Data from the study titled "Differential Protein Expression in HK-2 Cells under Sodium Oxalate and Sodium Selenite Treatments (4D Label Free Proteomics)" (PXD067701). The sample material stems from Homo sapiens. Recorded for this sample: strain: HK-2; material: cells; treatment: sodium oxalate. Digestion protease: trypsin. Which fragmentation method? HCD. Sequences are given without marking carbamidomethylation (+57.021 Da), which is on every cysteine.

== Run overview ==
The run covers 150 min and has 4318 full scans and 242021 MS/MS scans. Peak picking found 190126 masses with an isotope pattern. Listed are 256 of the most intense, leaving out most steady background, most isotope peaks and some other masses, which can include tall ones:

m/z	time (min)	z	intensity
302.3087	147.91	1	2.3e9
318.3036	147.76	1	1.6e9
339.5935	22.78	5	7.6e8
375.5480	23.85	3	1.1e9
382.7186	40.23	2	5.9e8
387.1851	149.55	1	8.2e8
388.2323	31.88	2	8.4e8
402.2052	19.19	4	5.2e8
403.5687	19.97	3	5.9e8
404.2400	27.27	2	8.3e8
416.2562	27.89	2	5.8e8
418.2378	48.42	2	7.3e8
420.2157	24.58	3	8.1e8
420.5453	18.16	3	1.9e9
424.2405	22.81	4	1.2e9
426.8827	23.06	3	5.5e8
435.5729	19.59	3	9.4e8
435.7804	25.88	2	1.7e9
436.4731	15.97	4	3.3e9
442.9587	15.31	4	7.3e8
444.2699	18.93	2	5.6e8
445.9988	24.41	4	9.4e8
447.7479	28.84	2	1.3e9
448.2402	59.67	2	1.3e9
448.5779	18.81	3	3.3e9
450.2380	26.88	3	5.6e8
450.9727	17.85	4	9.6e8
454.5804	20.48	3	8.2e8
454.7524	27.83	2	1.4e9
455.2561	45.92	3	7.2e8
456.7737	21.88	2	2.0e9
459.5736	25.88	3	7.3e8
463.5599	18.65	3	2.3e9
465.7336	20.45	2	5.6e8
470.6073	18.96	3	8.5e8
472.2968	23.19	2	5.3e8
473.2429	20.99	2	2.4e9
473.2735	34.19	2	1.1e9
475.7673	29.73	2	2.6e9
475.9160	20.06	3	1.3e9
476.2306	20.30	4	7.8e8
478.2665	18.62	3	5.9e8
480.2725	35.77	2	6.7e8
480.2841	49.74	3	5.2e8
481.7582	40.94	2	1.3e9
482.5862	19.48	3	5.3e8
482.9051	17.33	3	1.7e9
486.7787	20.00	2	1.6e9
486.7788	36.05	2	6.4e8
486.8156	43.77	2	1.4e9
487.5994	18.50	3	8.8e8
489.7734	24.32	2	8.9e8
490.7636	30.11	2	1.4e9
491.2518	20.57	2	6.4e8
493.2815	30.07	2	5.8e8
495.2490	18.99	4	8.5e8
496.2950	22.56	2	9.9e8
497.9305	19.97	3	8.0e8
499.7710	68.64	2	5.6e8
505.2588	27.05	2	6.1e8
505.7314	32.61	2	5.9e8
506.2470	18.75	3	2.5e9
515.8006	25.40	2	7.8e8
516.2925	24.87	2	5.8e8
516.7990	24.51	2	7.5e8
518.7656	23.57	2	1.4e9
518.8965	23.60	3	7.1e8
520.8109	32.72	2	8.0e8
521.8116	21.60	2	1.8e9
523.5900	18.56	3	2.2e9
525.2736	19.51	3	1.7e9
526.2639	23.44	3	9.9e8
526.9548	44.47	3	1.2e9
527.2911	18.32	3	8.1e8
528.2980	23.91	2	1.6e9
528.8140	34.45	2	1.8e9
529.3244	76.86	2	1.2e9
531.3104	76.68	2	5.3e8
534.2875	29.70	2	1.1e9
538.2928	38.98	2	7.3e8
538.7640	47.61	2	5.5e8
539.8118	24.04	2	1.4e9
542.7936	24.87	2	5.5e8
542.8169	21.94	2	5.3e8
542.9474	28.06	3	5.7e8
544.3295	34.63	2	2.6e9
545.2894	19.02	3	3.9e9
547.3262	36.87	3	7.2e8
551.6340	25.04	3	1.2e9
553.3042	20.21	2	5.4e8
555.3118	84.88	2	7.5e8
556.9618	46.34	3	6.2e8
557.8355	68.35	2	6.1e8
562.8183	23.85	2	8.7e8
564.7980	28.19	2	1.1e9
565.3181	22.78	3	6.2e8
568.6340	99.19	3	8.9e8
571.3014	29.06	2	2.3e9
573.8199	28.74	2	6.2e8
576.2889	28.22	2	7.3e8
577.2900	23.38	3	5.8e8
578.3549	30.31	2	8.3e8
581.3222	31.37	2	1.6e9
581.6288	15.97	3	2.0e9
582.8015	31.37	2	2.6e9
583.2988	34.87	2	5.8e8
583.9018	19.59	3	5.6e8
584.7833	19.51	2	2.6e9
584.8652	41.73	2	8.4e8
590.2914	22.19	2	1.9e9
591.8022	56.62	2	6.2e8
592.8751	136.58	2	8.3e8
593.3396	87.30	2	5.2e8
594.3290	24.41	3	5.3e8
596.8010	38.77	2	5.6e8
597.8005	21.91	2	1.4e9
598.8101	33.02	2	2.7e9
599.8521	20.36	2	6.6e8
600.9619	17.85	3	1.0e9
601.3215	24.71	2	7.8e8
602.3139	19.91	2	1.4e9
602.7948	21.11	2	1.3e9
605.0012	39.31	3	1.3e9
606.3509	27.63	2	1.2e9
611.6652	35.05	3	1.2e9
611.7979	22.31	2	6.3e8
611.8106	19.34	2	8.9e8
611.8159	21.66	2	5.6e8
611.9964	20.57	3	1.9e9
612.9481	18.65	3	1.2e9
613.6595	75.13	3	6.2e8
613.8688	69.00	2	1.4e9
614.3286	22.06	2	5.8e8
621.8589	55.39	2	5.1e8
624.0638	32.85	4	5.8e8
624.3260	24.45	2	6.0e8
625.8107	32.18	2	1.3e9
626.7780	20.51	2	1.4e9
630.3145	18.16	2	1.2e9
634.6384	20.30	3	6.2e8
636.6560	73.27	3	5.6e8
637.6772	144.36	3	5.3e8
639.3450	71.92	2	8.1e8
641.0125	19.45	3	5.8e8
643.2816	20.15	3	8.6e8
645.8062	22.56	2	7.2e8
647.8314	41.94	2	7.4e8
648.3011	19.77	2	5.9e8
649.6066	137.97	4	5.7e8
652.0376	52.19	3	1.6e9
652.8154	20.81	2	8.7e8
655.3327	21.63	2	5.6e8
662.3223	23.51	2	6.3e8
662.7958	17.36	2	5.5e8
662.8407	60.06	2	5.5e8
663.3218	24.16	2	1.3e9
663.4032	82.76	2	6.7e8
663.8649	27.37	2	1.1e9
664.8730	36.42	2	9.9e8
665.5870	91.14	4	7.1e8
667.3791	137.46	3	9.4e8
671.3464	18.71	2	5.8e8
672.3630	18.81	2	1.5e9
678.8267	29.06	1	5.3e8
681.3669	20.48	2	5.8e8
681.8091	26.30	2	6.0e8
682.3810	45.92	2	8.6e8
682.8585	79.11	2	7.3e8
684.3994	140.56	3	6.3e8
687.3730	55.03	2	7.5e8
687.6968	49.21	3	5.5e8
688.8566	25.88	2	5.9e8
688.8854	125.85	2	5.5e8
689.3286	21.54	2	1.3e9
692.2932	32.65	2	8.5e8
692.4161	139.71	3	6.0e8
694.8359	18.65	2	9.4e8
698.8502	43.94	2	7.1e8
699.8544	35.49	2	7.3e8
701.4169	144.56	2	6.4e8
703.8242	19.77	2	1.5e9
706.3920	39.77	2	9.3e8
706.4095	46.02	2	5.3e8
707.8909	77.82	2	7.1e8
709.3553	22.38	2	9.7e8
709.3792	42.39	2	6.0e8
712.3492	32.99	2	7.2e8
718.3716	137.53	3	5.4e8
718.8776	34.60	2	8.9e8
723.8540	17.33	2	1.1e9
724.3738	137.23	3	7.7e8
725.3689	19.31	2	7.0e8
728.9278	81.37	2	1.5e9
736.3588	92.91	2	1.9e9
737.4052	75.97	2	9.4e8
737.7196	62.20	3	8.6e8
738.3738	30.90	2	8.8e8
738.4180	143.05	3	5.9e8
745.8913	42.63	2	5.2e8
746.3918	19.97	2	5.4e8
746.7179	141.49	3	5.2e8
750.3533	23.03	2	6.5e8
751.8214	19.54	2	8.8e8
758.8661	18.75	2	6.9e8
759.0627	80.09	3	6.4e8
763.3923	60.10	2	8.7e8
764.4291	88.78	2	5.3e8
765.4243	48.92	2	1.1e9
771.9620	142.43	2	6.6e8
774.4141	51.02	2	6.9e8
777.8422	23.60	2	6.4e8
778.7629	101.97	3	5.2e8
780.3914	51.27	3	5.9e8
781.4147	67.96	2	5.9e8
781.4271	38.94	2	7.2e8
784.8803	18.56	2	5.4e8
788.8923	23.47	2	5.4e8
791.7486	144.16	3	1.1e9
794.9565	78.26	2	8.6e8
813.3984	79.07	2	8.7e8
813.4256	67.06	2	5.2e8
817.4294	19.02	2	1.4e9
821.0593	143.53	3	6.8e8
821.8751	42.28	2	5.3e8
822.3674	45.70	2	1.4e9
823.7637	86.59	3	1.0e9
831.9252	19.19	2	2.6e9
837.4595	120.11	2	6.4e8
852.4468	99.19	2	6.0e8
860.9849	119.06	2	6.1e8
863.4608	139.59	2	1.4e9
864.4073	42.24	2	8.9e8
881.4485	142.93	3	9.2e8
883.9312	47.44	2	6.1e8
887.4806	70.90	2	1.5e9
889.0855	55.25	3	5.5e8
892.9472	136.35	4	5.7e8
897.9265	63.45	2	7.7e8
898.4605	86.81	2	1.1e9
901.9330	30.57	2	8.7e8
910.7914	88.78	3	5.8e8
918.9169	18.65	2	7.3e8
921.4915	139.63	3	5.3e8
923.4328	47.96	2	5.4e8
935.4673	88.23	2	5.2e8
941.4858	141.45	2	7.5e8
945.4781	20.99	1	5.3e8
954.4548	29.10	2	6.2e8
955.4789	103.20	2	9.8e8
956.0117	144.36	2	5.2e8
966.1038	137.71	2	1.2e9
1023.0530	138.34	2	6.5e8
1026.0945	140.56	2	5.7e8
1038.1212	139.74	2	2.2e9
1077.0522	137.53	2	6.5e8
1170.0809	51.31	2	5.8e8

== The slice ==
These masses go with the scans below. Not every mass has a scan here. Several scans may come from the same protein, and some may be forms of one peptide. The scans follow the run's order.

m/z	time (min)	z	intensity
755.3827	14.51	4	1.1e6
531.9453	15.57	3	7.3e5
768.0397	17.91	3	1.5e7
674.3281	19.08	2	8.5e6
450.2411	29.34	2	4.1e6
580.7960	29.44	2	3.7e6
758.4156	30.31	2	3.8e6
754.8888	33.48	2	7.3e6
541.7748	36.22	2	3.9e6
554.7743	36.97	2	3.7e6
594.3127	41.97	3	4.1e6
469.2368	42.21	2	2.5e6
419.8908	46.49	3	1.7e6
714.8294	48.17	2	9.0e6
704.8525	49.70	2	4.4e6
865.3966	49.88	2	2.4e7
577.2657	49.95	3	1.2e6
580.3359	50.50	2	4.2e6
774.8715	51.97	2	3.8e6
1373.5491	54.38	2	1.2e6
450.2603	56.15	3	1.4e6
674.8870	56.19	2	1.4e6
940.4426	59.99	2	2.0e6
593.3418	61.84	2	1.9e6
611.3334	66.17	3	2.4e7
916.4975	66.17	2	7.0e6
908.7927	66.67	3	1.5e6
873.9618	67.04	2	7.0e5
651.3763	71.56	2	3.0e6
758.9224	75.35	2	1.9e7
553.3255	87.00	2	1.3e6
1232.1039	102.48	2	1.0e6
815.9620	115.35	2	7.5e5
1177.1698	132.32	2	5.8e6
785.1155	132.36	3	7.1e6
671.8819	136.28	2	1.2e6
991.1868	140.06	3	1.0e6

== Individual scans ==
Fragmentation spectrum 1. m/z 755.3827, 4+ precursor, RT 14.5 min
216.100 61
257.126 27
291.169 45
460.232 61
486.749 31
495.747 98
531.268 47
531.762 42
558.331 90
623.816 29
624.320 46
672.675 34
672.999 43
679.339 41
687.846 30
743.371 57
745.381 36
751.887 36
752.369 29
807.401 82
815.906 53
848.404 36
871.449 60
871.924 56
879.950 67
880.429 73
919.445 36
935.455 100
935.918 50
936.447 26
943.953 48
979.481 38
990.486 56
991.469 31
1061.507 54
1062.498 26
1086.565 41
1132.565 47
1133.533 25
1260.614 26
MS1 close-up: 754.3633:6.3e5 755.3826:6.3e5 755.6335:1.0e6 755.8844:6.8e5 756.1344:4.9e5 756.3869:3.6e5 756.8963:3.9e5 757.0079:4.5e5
Candidate: no reliable match

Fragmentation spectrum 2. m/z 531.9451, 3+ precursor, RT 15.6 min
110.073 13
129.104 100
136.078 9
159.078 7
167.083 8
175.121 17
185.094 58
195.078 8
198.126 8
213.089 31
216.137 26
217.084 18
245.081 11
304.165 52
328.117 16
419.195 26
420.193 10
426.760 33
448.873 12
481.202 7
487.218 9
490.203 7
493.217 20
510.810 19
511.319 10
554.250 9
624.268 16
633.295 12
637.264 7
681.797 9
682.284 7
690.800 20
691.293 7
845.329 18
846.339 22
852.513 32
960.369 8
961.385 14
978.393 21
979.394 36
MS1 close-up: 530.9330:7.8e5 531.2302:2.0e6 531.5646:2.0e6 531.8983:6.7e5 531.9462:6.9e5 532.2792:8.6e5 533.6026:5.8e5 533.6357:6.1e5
Candidate: DEQSNPAPQVQKPR (strong, 90%)
Protein: Phosphatidylinositol 4,5-bisphosphate 3-kinase catalytic subunit delta isoform (PIK3CD, O00329)
Peak assignments: {"y1": 175.121, "y7": 852.513, "y7 2+": 426.760, "y9 2+": 510.810, "b2": 245.081, "a2": 217.084}

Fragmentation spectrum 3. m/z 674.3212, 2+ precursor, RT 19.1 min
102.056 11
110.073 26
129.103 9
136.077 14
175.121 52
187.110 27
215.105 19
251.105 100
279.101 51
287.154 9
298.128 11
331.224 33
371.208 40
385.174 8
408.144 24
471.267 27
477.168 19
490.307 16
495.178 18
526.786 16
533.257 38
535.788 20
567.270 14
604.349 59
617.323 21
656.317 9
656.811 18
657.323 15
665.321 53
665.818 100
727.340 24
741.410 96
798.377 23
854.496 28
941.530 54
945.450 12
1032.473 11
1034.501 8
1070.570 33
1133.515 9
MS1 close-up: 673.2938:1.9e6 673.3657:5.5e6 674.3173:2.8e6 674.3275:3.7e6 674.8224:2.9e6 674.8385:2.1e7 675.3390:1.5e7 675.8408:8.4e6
Candidate: DVTSFAGHPCTR (very strong, 99%)
Protein: Agrin (AGRN, O00468)
Peak assignments: {"y1": 175.121, "y4": 533.257, "y6": 727.340, "y7": 798.377, "y8": 945.450, "y9": 1032.473, "y10 2+": 567.270, "b2": 215.105, "b4-H2O": 385.174, "a2": 187.110, "immonium H": 110.073}

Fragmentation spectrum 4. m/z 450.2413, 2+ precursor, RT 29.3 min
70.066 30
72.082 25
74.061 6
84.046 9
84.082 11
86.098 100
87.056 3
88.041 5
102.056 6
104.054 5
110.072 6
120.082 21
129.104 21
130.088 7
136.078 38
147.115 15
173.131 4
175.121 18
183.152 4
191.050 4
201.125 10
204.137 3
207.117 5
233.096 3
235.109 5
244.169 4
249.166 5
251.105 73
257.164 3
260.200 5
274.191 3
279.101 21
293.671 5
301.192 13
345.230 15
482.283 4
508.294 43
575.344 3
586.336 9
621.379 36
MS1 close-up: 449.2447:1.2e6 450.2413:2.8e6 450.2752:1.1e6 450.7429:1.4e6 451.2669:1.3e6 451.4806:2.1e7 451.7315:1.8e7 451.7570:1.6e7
Candidate: DYLYAVR (very strong, 98%)
Protein: NADH dehydrogenase [ubiquinone] 1 subunit C2 (NDUFC2, O95298) (or a close relative)
Peak assignments: {"y1": 175.121, "y2": 274.191, "y3": 345.230, "y4": 508.294, "y5": 621.379, "b2": 279.101, "y2-NH3": 257.164, "a1": 88.041, "a2": 251.105, "internal YA-CO": 207.117, "internal YA": 235.109, "immonium V": 72.082, "immonium L/I": 86.098, "immonium Y": 136.078}

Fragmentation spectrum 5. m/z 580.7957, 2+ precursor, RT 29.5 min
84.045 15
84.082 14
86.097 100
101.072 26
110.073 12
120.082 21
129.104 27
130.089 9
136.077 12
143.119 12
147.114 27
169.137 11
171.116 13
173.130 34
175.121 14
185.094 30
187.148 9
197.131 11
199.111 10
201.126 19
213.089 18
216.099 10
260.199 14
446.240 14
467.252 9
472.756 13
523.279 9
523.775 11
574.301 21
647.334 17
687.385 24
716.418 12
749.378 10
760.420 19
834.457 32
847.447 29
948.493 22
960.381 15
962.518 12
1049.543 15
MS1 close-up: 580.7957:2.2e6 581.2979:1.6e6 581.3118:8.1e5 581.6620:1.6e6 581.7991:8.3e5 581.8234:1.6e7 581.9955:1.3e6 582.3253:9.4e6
Candidate: DPTSLEEEIK (very strong, 99%)
Protein: Glycerol-3-phosphate acyltransferase 4 (GPAT4, Q86UL3)
Peak assignments: {"y1": 147.114, "y2": 260.199, "y5": 647.334, "y6": 760.420, "y7": 847.447, "y8": 948.493, "y9 2+": 523.279, "b2": 213.089, "y1-H2O": 129.104, "y1-NH3": 130.089, "a2": 185.094, "immonium E-H2O": 84.045, "immonium K-NH3": 84.082, "immonium L/I": 86.097}

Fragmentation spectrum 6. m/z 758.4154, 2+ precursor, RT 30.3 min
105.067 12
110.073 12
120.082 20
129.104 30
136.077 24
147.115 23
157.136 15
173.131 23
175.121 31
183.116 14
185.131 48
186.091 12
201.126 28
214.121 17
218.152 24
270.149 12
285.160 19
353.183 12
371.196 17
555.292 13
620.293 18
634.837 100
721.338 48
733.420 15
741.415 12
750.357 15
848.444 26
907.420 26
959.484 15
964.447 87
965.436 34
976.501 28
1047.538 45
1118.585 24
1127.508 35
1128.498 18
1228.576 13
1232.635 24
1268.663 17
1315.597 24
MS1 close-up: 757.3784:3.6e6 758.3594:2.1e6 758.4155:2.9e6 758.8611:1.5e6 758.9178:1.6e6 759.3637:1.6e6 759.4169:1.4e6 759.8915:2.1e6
Candidate: LAVNAAQDSTDLVAK (very strong, 99%)
Protein: T-complex protein 1 subunit alpha (TCP1, P17987)
Peak assignments: {"y1": 147.115, "y2": 218.152, "y7": 733.420, "y8": 848.444, "y9": 976.501, "y10": 1047.538, "y11": 1118.585, "y12": 1232.635, "b2": 185.131, "y1-H2O": 129.104, "y2-NH3": 201.126, "y9-NH3": 959.484, "a2": 157.136, "internal AVN": 285.160}

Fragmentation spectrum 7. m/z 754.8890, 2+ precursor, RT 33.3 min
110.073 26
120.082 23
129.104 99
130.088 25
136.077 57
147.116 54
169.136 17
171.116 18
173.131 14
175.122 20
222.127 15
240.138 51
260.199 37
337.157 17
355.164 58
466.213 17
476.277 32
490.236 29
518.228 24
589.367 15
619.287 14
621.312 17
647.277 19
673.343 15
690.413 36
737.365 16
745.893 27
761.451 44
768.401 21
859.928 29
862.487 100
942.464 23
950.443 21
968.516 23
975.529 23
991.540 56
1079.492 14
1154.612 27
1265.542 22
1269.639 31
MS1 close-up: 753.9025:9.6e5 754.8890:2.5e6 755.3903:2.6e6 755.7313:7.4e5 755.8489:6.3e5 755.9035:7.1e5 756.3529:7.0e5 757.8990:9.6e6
Candidate: [Gln->pyro-Glu]-QKDYETATLSEIK (very strong, 99%)
Protein: Alpha-actinin-1 (ACTN1, P12814)
Peak assignments: {"y1": 147.116, "y2": 260.199, "y4": 476.277, "y5": 589.367, "y6": 690.413, "y7": 761.451, "y8": 862.487, "y9": 991.540, "y10": 1154.612, "y11": 1269.639, "b2": 240.138, "b3": 355.164, "b4": 518.228, "b5": 647.277, "y1-H2O": 129.104, "y1-NH3": 130.088, "b2-H2O": 222.127, "b3-H2O": 337.157, "a4": 490.236, "p-H2O 2+": 745.893, "immonium Y": 136.077}

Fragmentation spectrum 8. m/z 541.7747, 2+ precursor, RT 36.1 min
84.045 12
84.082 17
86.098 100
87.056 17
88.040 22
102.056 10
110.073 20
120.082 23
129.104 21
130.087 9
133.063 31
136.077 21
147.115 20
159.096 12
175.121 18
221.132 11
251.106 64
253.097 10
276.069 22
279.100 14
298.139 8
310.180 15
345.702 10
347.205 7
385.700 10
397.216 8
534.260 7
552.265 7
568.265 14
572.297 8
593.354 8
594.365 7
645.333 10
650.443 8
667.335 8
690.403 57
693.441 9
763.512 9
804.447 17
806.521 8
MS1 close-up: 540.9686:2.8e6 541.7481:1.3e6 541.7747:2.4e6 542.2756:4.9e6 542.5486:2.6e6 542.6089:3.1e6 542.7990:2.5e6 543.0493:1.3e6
Candidate: DYNPSFAIR (weak, 50%)
Protein: 5'-nucleotidase domain-containing protein 2 (NT5DC2, Q9H857), if the peptide is right
Peak assignments: {"y1": 175.121, "y6": 690.403, "y6 2+": 345.702, "y7": 804.447, "b2": 279.100, "a1": 88.040, "a2": 251.106, "immonium L/I": 86.098, "immonium N": 87.056, "immonium F": 120.082, "immonium Y": 136.077}

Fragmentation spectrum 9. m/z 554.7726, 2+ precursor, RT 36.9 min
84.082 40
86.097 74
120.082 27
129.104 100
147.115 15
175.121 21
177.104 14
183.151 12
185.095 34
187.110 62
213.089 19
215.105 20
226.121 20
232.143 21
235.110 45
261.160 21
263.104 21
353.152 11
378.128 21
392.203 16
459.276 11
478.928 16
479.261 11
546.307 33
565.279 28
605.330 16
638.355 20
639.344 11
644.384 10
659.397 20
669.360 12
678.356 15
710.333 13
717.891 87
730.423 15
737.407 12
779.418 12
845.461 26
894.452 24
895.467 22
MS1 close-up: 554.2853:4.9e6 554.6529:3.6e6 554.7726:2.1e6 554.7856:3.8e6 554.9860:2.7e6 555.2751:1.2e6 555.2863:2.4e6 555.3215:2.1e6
Candidate: DVDTLAFDGR (strong, 85%)
Protein: Agrin (AGRN, O00468)
Peak assignments: {"y1": 175.121, "y2": 232.143, "y5": 565.279, "y7": 779.418, "b2": 215.105, "a2": 187.110, "immonium L/I": 86.097, "immonium F": 120.082}

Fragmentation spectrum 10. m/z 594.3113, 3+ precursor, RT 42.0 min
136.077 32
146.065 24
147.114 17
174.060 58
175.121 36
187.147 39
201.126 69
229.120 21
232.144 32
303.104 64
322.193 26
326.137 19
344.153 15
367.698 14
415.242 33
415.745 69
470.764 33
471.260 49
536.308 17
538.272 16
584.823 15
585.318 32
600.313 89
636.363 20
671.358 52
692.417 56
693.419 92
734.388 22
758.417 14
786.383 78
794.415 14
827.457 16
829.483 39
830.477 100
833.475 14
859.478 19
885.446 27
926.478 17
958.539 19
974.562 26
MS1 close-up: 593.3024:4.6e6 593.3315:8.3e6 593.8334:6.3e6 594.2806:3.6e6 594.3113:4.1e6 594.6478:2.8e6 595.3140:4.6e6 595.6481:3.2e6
Candidate: NGQPIHAELSPVTDFR (weak, 50%)
Protein: Splicing factor U2AF 35 kDa subunit (U2AF1, Q01081), if the peptide is right
Peak assignments: {"y1": 175.121, "y2": 322.193, "y4": 538.272, "y6": 734.388, "y6 2+": 367.698}

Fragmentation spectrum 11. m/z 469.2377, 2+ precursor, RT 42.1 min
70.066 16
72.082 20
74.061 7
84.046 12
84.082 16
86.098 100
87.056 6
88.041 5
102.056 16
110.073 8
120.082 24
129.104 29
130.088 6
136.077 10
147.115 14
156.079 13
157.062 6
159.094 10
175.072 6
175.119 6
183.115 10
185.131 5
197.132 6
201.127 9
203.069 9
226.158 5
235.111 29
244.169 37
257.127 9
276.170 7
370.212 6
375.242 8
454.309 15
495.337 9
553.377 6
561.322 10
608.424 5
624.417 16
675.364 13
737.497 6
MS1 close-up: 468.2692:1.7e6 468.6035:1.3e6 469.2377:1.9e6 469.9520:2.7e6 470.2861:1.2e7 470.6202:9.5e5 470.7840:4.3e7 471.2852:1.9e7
Candidate: DFNWVTR (strong, 90%)
Protein: Liprin-beta-1 (PPFIBP1, Q86W92)
Peak assignments: {"y1": 175.119, "y2": 276.170, "y3": 375.242, "y4": 561.322, "y5": 675.364, "a1": 88.041, "a2": 235.111, "immonium V": 72.082, "immonium T": 74.061, "immonium N": 87.056, "immonium F": 120.082, "immonium W": 159.094}

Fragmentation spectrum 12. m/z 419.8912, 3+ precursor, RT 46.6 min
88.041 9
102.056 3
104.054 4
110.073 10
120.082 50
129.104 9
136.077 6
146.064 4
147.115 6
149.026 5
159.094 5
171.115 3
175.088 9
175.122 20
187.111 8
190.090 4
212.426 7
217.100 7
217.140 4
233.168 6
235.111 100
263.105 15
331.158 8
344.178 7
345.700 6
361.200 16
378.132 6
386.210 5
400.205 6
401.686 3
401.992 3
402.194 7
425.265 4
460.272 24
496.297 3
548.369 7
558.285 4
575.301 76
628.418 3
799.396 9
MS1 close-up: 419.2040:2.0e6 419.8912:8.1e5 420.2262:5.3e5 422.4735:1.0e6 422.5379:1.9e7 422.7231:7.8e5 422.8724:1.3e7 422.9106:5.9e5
Candidate: TPFLGDMAHIR (strong, 90%)
Protein: 5'-nucleotidase domain-containing protein 2 (NT5DC2, Q9H857)
Peak assignments: {"y1": 175.122, "y3": 425.265, "y4": 496.297, "y7": 799.396, "y7 2+": 400.205, "a2": 171.115, "immonium D": 88.041, "immonium M": 104.054, "immonium H": 110.073, "immonium F": 120.082}

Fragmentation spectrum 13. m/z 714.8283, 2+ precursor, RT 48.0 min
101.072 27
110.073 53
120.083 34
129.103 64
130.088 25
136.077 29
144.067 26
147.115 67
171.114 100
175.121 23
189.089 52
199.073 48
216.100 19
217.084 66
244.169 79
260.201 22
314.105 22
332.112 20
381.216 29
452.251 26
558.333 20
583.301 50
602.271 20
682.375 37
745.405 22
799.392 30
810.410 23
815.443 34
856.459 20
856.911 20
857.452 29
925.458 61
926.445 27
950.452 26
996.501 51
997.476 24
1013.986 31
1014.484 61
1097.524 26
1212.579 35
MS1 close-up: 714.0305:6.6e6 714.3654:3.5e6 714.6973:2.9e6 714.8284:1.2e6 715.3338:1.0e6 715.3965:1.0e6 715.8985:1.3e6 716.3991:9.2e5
Candidate: DTDTADQVMASFK (very strong, 99%)
Protein: Alpha-actinin-1 (ACTN1, P12814)
Peak assignments: {"y1": 147.115, "y3": 381.216, "y4": 452.251, "y5": 583.301, "y6": 682.375, "y7": 810.410, "y8": 925.458, "y9": 996.501, "y10": 1097.524, "y11": 1212.579, "b2": 217.084, "b3": 332.112, "y1-H2O": 129.103, "y1-NH3": 130.088, "b2-H2O": 199.073, "b3-H2O": 314.105, "a2": 189.089, "immonium Q": 101.072, "immonium F": 120.083}

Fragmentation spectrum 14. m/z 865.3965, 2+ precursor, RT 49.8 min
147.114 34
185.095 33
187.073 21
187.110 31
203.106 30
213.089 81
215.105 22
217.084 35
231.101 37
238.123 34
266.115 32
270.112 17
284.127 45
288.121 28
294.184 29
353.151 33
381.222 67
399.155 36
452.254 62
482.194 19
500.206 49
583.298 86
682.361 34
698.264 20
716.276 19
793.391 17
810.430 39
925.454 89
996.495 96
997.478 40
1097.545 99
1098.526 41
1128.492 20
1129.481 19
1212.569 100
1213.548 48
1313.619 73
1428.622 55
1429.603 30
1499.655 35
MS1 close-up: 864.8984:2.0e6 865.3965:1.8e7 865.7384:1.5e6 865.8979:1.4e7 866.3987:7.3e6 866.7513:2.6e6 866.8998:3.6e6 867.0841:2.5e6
Compared with scan 13, the neutral mass is about 301.14 Da heavier. Shared peaks include scan 13's y3, y4, y5, y6, y8, y9, y10 and y11.
Candidate: ETADTDTADQVMASFK (very strong, 99%)
Protein: Alpha-actinin-1 (ACTN1, P12814)
Peak assignments: {"y1": 147.114, "y2": 294.184, "y3": 381.222, "y4": 452.254, "y5": 583.298, "y6": 682.361, "y7": 810.430, "y8": 925.454, "y9": 996.495, "y10": 1097.545, "y11": 1212.569, "y12": 1313.619, "b2": 231.101, "y7-NH3": 793.391, "b2-H2O": 213.089, "b3-H2O": 284.127, "b4-H2O": 399.155, "b5-H2O": 500.206, "b7-H2O": 716.276, "b11-H2O": 1129.481, "a2": 203.106, "internal AD": 187.073, "internal DT": 217.084, "internal TAD-H2O": 270.112, "internal TAD": 288.121}

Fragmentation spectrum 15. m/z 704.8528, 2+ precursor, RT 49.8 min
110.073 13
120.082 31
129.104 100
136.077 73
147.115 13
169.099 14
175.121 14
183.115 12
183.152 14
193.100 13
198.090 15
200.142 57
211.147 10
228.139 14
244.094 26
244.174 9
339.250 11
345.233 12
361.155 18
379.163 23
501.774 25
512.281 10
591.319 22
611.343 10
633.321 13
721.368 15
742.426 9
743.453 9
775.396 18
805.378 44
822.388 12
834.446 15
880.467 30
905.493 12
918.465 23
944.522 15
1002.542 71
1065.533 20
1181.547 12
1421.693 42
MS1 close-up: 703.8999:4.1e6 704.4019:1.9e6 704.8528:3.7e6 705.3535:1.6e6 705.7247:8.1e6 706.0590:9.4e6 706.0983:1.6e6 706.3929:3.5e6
Candidate: EGGYPALTEVMNK (very strong, 99%)
Protein: Protein NipSnap homolog 2 (NIPSNAP2, O75323)
Peak assignments: {"y1": 147.115, "y6": 721.368, "y7": 834.446, "y8": 905.493, "y9": 1002.542, "y9 2+": 501.774, "b3": 244.094, "y1-H2O": 129.104, "internal PALTE": 512.281, "internal PALTEV": 611.343, "immonium Y": 136.077}

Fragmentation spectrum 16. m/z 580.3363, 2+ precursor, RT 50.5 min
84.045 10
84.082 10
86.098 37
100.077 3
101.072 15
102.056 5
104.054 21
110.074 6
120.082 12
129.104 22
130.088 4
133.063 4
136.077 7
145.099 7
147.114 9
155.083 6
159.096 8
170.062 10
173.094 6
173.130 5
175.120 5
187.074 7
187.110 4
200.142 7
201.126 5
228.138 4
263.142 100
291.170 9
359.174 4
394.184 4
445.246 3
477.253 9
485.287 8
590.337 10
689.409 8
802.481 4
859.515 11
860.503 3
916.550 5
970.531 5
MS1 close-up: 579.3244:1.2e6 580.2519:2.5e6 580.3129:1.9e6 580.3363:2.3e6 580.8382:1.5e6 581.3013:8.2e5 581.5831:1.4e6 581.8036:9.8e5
Candidate: ATQGLVLWSGK (very strong, 99%)
Protein: Agrin (AGRN, O00468)
Peak assignments: {"y1": 147.114, "y3": 291.170, "y4": 477.253, "y5": 590.337, "y6": 689.409, "y8": 859.515, "b2": 173.094, "y1-H2O": 129.104, "y1-NH3": 130.088, "y2-NH3": 187.110, "y9-H2O 2+": 485.287, "b2-H2O": 155.083, "a2": 145.099, "immonium Q-NH3": 84.045, "immonium K-NH3": 84.082, "immonium L/I": 86.098, "immonium Q": 101.072, "immonium W": 159.096}

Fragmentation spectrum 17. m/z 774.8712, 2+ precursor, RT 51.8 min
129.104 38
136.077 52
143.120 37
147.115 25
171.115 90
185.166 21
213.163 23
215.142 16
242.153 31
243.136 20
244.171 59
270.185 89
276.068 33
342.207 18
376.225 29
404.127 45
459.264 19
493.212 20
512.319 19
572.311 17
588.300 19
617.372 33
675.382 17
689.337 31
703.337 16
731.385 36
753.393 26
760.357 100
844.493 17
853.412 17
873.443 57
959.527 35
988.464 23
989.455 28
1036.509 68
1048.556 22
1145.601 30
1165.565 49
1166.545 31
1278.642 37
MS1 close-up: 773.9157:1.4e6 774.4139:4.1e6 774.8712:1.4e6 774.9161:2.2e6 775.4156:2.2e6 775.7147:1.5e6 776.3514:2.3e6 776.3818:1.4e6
Candidate: CDQWDNLGALTQK (very strong, 99%)
Protein: Alpha-actinin-1 (ACTN1, P12814)
Peak assignments: {"y1": 147.115, "y3": 376.225, "y6": 617.372, "y8": 844.493, "y9": 959.527, "y10": 1145.601, "b2": 276.068, "b3": 404.127, "y1-H2O": 129.104}

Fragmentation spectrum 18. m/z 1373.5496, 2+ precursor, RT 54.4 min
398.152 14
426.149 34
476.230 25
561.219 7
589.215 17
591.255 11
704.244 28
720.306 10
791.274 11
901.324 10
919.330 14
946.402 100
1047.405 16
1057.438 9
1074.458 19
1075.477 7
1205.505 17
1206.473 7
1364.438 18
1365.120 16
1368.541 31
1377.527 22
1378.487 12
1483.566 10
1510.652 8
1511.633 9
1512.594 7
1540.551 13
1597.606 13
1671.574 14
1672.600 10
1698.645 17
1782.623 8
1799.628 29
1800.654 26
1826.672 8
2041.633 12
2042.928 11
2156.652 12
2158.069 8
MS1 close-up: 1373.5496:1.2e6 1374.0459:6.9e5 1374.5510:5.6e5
Candidate: [Carbamyl]-MDHYDSQQTNDYMQPEEDWDR (weak, 50%)
Protein: Alpha-actinin-1 (ACTN1, P12814), if the peptide is right
Peak assignments: {"y3": 476.230, "y4": 591.255, "y5": 720.306, "y7": 946.402, "y8": 1074.458, "y9": 1205.505, "y10": 1368.541, "y11": 1483.566, "y12": 1597.606, "y13": 1698.645, "b11": 1378.487, "b13": 1672.600, "b14": 1800.654, "y8-NH3": 1057.438, "b14-H2O": 1782.623}

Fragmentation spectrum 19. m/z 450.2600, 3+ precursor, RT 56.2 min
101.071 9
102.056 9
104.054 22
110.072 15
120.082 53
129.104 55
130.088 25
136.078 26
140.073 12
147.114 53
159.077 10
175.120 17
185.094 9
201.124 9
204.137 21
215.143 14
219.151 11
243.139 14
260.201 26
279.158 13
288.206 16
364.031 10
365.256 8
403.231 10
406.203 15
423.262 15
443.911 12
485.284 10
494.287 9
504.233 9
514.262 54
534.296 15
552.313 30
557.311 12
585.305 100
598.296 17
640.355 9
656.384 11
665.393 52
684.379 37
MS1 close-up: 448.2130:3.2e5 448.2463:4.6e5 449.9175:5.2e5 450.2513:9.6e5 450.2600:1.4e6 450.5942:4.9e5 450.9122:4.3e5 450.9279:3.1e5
Candidate: LREDAVLEYLK (very strong, 99%)
Protein: Moesin (MSN, P26038)
Peak assignments: {"y1": 147.114, "y2": 260.201, "y3": 423.262, "y4": 552.313, "y5": 665.393, "b4": 514.262, "b5": 585.305, "b6": 684.379, "y1-H2O": 129.104, "y1-NH3": 130.088, "y4-H2O": 534.296, "a5": 557.311, "internal LEY": 406.203, "immonium E": 102.056, "immonium Y": 136.078}

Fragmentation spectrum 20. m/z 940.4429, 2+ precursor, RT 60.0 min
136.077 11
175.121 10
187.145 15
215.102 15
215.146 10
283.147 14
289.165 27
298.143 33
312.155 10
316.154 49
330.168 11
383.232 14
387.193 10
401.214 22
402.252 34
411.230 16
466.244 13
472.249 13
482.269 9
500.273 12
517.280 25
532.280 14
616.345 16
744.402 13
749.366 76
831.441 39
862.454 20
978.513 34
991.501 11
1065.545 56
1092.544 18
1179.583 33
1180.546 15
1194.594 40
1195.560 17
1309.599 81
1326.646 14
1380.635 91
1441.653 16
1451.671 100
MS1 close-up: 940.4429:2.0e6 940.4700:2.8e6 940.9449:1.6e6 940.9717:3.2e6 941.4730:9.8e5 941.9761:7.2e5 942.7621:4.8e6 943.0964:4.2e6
Candidate: FYQDFSTEIPADYQR (very strong, 99%)
Protein: Secretory carrier-associated membrane protein 2 (SCAMP2, O15127)
Peak assignments: {"y1": 175.121, "y3": 466.244, "y6": 749.366, "y7": 862.454, "y8": 991.501, "y9": 1092.544, "y10": 1179.583, "y11": 1326.646, "y12": 1441.653, "y11-NH3": 1309.599, "a2": 283.147, "internal EIPA": 411.230, "immonium Y": 136.077}

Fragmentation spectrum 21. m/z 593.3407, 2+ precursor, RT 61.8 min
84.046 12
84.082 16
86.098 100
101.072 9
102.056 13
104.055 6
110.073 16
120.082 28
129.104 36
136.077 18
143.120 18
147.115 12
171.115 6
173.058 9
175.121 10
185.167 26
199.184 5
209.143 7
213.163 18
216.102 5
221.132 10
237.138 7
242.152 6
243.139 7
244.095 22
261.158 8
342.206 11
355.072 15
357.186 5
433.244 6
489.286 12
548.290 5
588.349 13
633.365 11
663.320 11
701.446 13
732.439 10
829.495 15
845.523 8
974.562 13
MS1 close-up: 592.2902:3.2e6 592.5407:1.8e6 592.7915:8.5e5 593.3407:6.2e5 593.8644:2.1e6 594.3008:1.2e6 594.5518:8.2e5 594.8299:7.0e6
Candidate: DGAIQLVSLGGR (very strong, 99%)
Protein: Agrin (AGRN, O00468)
Peak assignments: {"y1": 175.121, "y5": 489.286, "y6": 588.349, "y7": 701.446, "y8": 829.495, "b2": 173.058, "b3": 244.095, "a3": 216.102, "internal GAI": 242.152, "immonium Q-NH3": 84.046, "immonium L/I": 86.098, "immonium Q": 101.072}

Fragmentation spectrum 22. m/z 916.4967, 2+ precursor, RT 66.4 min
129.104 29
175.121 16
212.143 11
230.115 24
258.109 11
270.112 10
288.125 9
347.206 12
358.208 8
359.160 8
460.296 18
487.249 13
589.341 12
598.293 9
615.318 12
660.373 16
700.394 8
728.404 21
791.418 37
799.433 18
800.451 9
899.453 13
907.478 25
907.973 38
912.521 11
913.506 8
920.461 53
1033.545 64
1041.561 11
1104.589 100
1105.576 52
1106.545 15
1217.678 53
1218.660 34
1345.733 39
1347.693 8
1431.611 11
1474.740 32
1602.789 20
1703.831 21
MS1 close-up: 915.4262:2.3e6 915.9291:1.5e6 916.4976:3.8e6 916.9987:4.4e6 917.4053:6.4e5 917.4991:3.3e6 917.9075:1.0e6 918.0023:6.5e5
Candidate: KTQEQLALEMAELTAR (very strong, 99%)
Protein: Moesin (MSN, P26038)
Peak assignments: {"y1": 175.121, "y3": 347.206, "y4": 460.296, "y5": 589.341, "y6": 660.373, "y7": 791.418, "y8": 920.461, "y9": 1033.545, "y10": 1104.589, "y11": 1217.678, "y12": 1345.733, "y13": 1474.740, "y14": 1602.789, "y15": 1703.831, "b3": 358.208, "b4": 487.249, "b5": 615.318, "b6": 728.404, "b7": 799.433, "b8": 912.521, "b9": 1041.561, "b2-H2O": 212.143, "b5-NH3": 598.293, "p-H2O 2+": 907.478, "p-NH3 2+": 907.973, "internal TQ": 230.115, "internal QE": 258.109, "internal TQE": 359.160}

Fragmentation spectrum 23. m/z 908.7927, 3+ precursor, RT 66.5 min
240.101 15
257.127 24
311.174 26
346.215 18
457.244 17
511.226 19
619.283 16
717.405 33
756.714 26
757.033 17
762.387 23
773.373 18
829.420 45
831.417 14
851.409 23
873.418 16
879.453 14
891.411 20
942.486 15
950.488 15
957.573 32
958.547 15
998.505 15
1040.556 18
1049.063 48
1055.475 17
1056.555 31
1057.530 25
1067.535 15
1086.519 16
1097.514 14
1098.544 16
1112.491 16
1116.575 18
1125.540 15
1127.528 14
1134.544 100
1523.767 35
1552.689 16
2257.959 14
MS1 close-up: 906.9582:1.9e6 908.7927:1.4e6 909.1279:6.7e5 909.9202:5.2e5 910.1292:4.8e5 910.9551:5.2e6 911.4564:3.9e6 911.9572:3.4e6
Candidate: VTQQPGPSGDSFPVSLESGHPVSWTK (strong, 90%)
Protein: Methionine--tRNA ligase, mitochondrial (MARS2, Q96GW9)
Peak assignments: {"y6": 717.405, "y9": 998.505, "y10": 1127.528, "y14": 1523.767, "y14 2+": 762.387, "y16 2+": 879.453, "y20 2+": 1057.530, "y22 2+": 1134.544, "b4": 457.244, "y22-H2O 2+": 1125.540, "b3-H2O": 311.174}

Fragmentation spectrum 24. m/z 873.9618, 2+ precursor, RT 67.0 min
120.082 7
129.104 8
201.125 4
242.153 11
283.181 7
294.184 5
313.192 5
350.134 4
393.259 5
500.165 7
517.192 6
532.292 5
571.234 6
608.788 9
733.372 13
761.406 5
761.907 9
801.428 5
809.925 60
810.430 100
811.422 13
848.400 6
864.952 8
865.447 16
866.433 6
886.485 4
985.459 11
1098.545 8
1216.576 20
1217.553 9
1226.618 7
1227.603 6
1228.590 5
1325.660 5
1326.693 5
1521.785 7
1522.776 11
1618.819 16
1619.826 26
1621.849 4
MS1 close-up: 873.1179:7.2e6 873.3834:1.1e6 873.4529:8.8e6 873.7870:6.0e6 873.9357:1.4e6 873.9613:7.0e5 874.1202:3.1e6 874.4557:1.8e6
Candidate: QPPVVQLHDSNPYPR (very strong, 99%)
Protein: Collagen alpha-1(XVIII) chain (COL18A1, P39060)
Peak assignments: {"y4": 532.292, "y6": 733.372, "y7": 848.400, "y8": 985.459, "y9": 1098.545, "y10": 1226.618, "y11": 1325.660, "y13": 1521.785, "y13 2+": 761.406, "y14": 1618.819, "y14 2+": 809.925, "y14-NH3 2+": 801.428, "p-H2O 2+": 864.952, "p-NH3 2+": 865.447, "internal PPV": 294.184, "y13 2+ isotope": 761.907, "y14 2+ isotope": 810.430, "y13 isotope": 1522.776, "y14 isotope": 1619.826}

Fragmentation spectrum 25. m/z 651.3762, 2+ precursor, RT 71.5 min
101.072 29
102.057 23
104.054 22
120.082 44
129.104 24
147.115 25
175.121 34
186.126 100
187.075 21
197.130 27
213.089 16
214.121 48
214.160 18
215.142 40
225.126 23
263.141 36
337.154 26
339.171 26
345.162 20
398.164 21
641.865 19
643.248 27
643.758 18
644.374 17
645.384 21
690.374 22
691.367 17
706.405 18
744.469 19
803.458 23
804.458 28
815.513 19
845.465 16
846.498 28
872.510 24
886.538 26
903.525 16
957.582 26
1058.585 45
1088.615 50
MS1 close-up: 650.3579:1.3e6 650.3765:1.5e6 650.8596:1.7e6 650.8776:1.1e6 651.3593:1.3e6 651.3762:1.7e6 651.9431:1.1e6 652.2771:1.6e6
Candidate: NVMAAASIANIVK (very strong, 99%)
Protein: T-complex protein 1 subunit alpha (TCP1, P17987)
Peak assignments: {"y1": 147.115, "y7": 744.469, "y8": 815.513, "y9": 886.538, "y10": 957.582, "y11": 1088.615, "b2": 214.121, "b3": 345.162, "y1-H2O": 129.104, "a2": 186.126, "immonium M": 104.054}

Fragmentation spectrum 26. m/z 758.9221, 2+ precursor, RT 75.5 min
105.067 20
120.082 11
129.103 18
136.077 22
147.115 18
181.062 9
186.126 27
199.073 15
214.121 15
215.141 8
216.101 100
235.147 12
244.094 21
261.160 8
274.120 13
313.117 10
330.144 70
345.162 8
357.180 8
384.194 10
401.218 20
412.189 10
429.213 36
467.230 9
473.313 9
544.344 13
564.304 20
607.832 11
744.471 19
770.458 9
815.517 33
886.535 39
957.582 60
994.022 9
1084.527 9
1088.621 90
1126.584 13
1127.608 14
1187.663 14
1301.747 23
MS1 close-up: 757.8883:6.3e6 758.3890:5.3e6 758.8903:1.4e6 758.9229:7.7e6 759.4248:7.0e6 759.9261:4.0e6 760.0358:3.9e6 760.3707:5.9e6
Against scan 25, the neutral mass is about 215.09 Da heavier. The peaks in common include scan 25's y1, y7, y8, y9, y10 and y11. Moved by the same mass: that scan's b2 to 429.213 (b4 here).
Candidate: SQNVMAAASIANIVK (very strong, 99%)
Protein: T-complex protein 1 subunit alpha (TCP1, P17987)
Peak assignments: {"y1": 147.115, "y4": 473.313, "y5": 544.344, "y7": 744.471, "y8": 815.517, "y9": 886.535, "y10": 957.582, "y11": 1088.621, "y13": 1301.747, "b2": 216.101, "b3": 330.144, "b4": 429.213, "y1-H2O": 129.103, "b2-NH3": 199.073, "b3-NH3": 313.117, "b4-NH3": 412.189, "a4": 401.218, "internal NV-CO": 186.126, "internal NV": 214.121, "internal NVM": 345.162}

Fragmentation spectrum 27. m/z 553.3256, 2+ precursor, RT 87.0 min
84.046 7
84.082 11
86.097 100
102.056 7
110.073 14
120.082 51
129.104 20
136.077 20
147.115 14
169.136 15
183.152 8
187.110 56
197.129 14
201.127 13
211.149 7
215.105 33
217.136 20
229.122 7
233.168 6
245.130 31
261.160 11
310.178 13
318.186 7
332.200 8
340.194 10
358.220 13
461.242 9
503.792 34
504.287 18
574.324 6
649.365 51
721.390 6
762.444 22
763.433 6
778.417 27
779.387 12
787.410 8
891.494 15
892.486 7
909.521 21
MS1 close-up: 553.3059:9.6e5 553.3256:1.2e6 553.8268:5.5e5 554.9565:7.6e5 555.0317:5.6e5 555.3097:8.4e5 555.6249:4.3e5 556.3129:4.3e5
Candidate: VPFLPLEYK (very strong, 99%)
Protein: Torsin-1A (TOR1A, O14656)
Peak assignments: {"y1": 147.115, "y2": 310.178, "y5": 649.365, "y6": 762.444, "y7": 909.521, "y8 2+": 503.792, "b2": 197.129, "y1-H2O": 129.104, "y7-NH3": 892.486, "a2": 169.136, "internal LP-CO": 183.152, "internal LP": 211.149, "internal PF-CO": 217.136, "internal PF": 245.130, "internal PLE": 340.194, "internal PFL": 358.220, "immonium E-H2O": 84.046, "immonium K-NH3": 84.082, "immonium L/I": 86.097, "immonium E": 102.056, "immonium F": 120.082, "immonium Y": 136.077}

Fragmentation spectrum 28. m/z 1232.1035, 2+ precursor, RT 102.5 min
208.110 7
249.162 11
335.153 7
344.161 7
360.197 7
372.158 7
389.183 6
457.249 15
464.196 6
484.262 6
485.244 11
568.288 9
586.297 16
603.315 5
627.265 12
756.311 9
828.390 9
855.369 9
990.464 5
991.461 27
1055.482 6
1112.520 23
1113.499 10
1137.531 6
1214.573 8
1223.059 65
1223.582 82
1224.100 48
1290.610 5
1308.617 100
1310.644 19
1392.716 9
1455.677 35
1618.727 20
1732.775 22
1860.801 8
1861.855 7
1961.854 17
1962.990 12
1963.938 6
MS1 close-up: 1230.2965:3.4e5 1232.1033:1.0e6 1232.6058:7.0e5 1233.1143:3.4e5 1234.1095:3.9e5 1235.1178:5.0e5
Candidate: QPYITQNYFPVGTVVEYECR (very strong, 99%)
Protein: Complement decay-accelerating factor (CD55, P08174)
Peak assignments: {"y2": 335.153, "y3": 464.196, "y4": 627.265, "y5": 756.311, "y6": 855.369, "y8": 1055.482, "y9": 1112.520, "y11": 1308.617, "y12": 1455.677, "y13": 1618.727, "y14": 1732.775, "b3": 389.183, "b5": 603.315, "y11-H2O": 1290.610, "b2-H2O": 208.110, "b3-NH3": 372.158, "b4-H2O": 484.262, "b4-NH3": 485.244, "b5-NH3": 586.297, "b7-NH3": 828.390, "b8-H2O": 990.464, "b8-NH3": 991.461, "b9-H2O": 1137.531, "p-H2O 2+": 1223.059, "p-NH3 2+": 1223.582}

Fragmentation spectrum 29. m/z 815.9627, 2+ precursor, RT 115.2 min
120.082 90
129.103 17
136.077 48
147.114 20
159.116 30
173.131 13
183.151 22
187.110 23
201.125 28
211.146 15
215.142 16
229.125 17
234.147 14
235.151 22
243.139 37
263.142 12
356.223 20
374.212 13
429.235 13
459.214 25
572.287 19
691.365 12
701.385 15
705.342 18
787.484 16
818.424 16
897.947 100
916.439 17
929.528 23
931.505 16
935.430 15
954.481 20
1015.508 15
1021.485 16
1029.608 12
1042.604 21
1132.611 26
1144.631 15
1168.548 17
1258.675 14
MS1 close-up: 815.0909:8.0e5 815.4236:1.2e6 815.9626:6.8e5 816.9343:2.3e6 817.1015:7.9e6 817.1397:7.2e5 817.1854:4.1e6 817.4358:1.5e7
Candidate: LSTANDEIVEVLLSK (strong, 90%)
Protein: Regulator of MON1-CCZ1 complex (RMC1, Q96DM3)
Peak assignments: {"y1": 147.114, "y2": 234.147, "y7": 787.484, "y9": 1029.608, "y10": 1144.631, "y11": 1258.675, "b2": 201.125, "a2": 173.131}

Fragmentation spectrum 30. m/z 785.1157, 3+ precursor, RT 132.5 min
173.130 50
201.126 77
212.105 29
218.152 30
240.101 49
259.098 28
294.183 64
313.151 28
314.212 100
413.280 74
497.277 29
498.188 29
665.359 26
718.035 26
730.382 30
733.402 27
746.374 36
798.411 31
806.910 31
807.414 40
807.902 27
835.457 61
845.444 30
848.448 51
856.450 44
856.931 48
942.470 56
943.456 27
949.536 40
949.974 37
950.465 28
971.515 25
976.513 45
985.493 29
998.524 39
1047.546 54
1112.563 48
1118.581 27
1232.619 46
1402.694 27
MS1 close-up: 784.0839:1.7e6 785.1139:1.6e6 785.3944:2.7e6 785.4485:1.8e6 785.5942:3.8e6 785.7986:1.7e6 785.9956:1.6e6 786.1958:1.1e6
Relative to scan 6, the neutral mass is about 837.51 Da heavier. Shared peaks include scan 6's y2, y8, y9, y10, y11 and y12.
Candidate: SLLVIPNTLAVNAAQDSTDLVAK (very strong, 99%)
Protein: T-complex protein 1 subunit alpha (TCP1, P17987)
Peak assignments: {"y2": 218.152, "y7": 733.402, "y8": 848.448, "y9": 976.513, "y10": 1047.546, "y11": 1118.581, "y12": 1232.619, "b2": 201.126, "b3": 314.212, "b4": 413.280, "a2": 173.130, "internal PN": 212.105, "internal PNTLA": 497.277}

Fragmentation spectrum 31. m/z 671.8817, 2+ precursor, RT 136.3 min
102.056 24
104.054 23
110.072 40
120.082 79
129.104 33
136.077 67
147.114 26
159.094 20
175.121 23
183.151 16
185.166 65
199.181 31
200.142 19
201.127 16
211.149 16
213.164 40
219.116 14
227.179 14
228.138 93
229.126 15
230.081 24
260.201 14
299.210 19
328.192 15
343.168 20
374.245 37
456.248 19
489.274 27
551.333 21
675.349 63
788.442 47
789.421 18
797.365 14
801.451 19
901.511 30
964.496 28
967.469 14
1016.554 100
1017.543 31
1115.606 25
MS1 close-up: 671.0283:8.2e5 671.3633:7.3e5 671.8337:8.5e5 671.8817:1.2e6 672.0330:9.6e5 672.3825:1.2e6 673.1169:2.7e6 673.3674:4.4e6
Candidate: GGLVDLLWDGGLK (very strong, 99%)
Protein: Glycerol-3-phosphate acyltransferase 4 (GPAT4, Q86UL3)
Peak assignments: {"y1": 147.114, "y2": 260.201, "y4": 374.245, "y5": 489.274, "y6": 675.349, "y7": 788.442, "y8": 901.511, "y9": 1016.554, "y10": 1115.606, "b3": 228.138, "y1-H2O": 129.104, "y3-H2O": 299.210, "a3": 200.142, "internal DGG": 230.081, "internal LVD": 328.192, "internal DGGL": 343.168, "immonium W": 159.094}

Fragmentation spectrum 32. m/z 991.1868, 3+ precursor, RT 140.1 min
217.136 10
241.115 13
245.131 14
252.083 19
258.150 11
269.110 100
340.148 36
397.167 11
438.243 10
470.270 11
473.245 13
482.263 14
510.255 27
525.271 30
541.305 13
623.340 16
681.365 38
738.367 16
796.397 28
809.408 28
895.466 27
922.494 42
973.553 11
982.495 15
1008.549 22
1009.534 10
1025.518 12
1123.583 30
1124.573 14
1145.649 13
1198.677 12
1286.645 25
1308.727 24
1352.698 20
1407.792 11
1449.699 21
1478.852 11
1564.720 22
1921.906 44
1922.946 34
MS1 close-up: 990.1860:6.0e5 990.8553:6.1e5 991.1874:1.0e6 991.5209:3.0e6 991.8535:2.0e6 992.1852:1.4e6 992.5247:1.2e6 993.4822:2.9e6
Candidate: MHAGLIDAIKPFLDYYDLVDGVSYQK (very strong, 99%)
Protein: Torsin-1A (TOR1A, O14656)
Peak assignments: {"y3": 438.243, "y4": 525.271, "y6": 681.365, "y7": 796.397, "y8": 895.466, "y9": 1008.549, "y10": 1123.583, "y11": 1286.645, "y12": 1449.699, "y13": 1564.720, "y16": 1921.906, "y17 2+": 1025.518, "b2": 269.110, "b3": 340.148, "b4": 397.167, "b5": 510.255, "b6": 623.340, "b7": 738.367, "b8": 809.408, "b9": 922.494, "b13": 1407.792, "b17 2+": 982.495, "y2-NH3": 258.150, "a2": 241.115, "a5": 482.263, "internal PF-CO": 217.136, "internal PF": 245.131, "internal PFLD": 473.245}

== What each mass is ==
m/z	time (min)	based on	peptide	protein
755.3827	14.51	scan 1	no label	-
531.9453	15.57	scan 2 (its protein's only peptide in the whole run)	DEQSNPAPQVQKPR	PIK3CD (rests on one peptide)
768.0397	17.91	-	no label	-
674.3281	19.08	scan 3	DVTSFAGHPCTR	AGRN
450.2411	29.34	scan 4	DYLYAVR	NDUFC2 (or a close relative)
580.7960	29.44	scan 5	DPTSLEEEIK	GPAT4
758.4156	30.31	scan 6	LAVNAAQDSTDLVAK	TCP1
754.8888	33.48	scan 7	[Gln->pyro-Glu]-QKDYETATLSEIK	ACTN1
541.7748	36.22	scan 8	DYNPSFAIR (only a guess)	NT5DC2, if the peptide is right
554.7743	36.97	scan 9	DVDTLAFDGR	AGRN
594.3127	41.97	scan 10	NGQPIHAELSPVTDFR (uncertain)	U2AF1, if the peptide is right
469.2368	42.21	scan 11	DFNWVTR	PPFIBP1
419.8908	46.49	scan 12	TPFLGDMAHIR	NT5DC2
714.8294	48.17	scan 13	DTDTADQVMASFK	ACTN1
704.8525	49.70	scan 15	EGGYPALTEVMNK	NIPSNAP2
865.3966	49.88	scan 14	ETADTDTADQVMASFK	ACTN1
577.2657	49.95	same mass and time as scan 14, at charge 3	ETADTDTADQVMASFK	ACTN1
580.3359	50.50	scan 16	ATQGLVLWSGK	AGRN
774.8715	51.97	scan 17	CDQWDNLGALTQK	ACTN1
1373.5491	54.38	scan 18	[Carbamyl]-MDHYDSQQTNDYMQPEEDWDR (only a guess)	ACTN1, if the peptide is right
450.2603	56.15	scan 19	LREDAVLEYLK	MSN
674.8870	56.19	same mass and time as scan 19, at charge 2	LREDAVLEYLK	MSN
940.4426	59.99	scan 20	FYQDFSTEIPADYQR	SCAMP2
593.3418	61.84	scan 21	DGAIQLVSLGGR	AGRN
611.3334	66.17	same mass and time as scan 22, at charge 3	KTQEQLALEMAELTAR	MSN
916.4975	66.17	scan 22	KTQEQLALEMAELTAR	MSN
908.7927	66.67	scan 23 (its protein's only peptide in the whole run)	VTQQPGPSGDSFPVSLESGHPVSWTK	MARS2 (rests on one peptide)
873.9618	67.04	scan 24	QPPVVQLHDSNPYPR	COL18A1
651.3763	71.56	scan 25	NVMAAASIANIVK	TCP1
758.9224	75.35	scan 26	SQNVMAAASIANIVK	TCP1
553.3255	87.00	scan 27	VPFLPLEYK	TOR1A
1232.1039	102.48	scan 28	QPYITQNYFPVGTVVEYECR	CD55
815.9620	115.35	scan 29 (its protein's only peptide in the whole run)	LSTANDEIVEVLLSK	RMC1 (rests on one peptide)
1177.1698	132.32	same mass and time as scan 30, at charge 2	SLLVIPNTLAVNAAQDSTDLVAK	TCP1
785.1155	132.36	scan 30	SLLVIPNTLAVNAAQDSTDLVAK	TCP1
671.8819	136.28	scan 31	GGLVDLLWDGGLK	GPAT4
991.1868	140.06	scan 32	MHAGLIDAIKPFLDYYDLVDGVSYQK	TOR1A

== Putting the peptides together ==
- Scans 3, 9, 16 and 21: 4 peptides of Agrin (AGRN, O00468). These scans cover residues 1789-1800, 1813-1824, 1867-1876 and 1924-1934 of its 2068 residues.
- Scans 5 and 31: 2 peptides of Glycerol-3-phosphate acyltransferase 4 (GPAT4, Q86UL3). These scans cover residues 84-93 and 414-426 of its 456 residues.
- Scans 6, 25, 26 and 30: 4 peptides of T-complex protein 1 subunit alpha (TCP1, P17987). These scans cover residues 19-33 and 444-466 of its 556 residues.
- Scans 7, 13, 14 and 17: 4 peptides of Alpha-actinin-1 (ACTN1, P12814). These scans cover residues 419-431, 480-492 and 819-834 of its 892 residues. Scan 18 may belong here too.
- Scans 19 and 22: 2 peptides of Moesin (MSN, P26038). These scans cover residues 183-193 and 412-427 of its 577 residues.
- Scans 27 and 32: 2 peptides of Torsin-1A (TOR1A, O14656). These scans cover residues 175-200 and 267-275 of its 332 residues.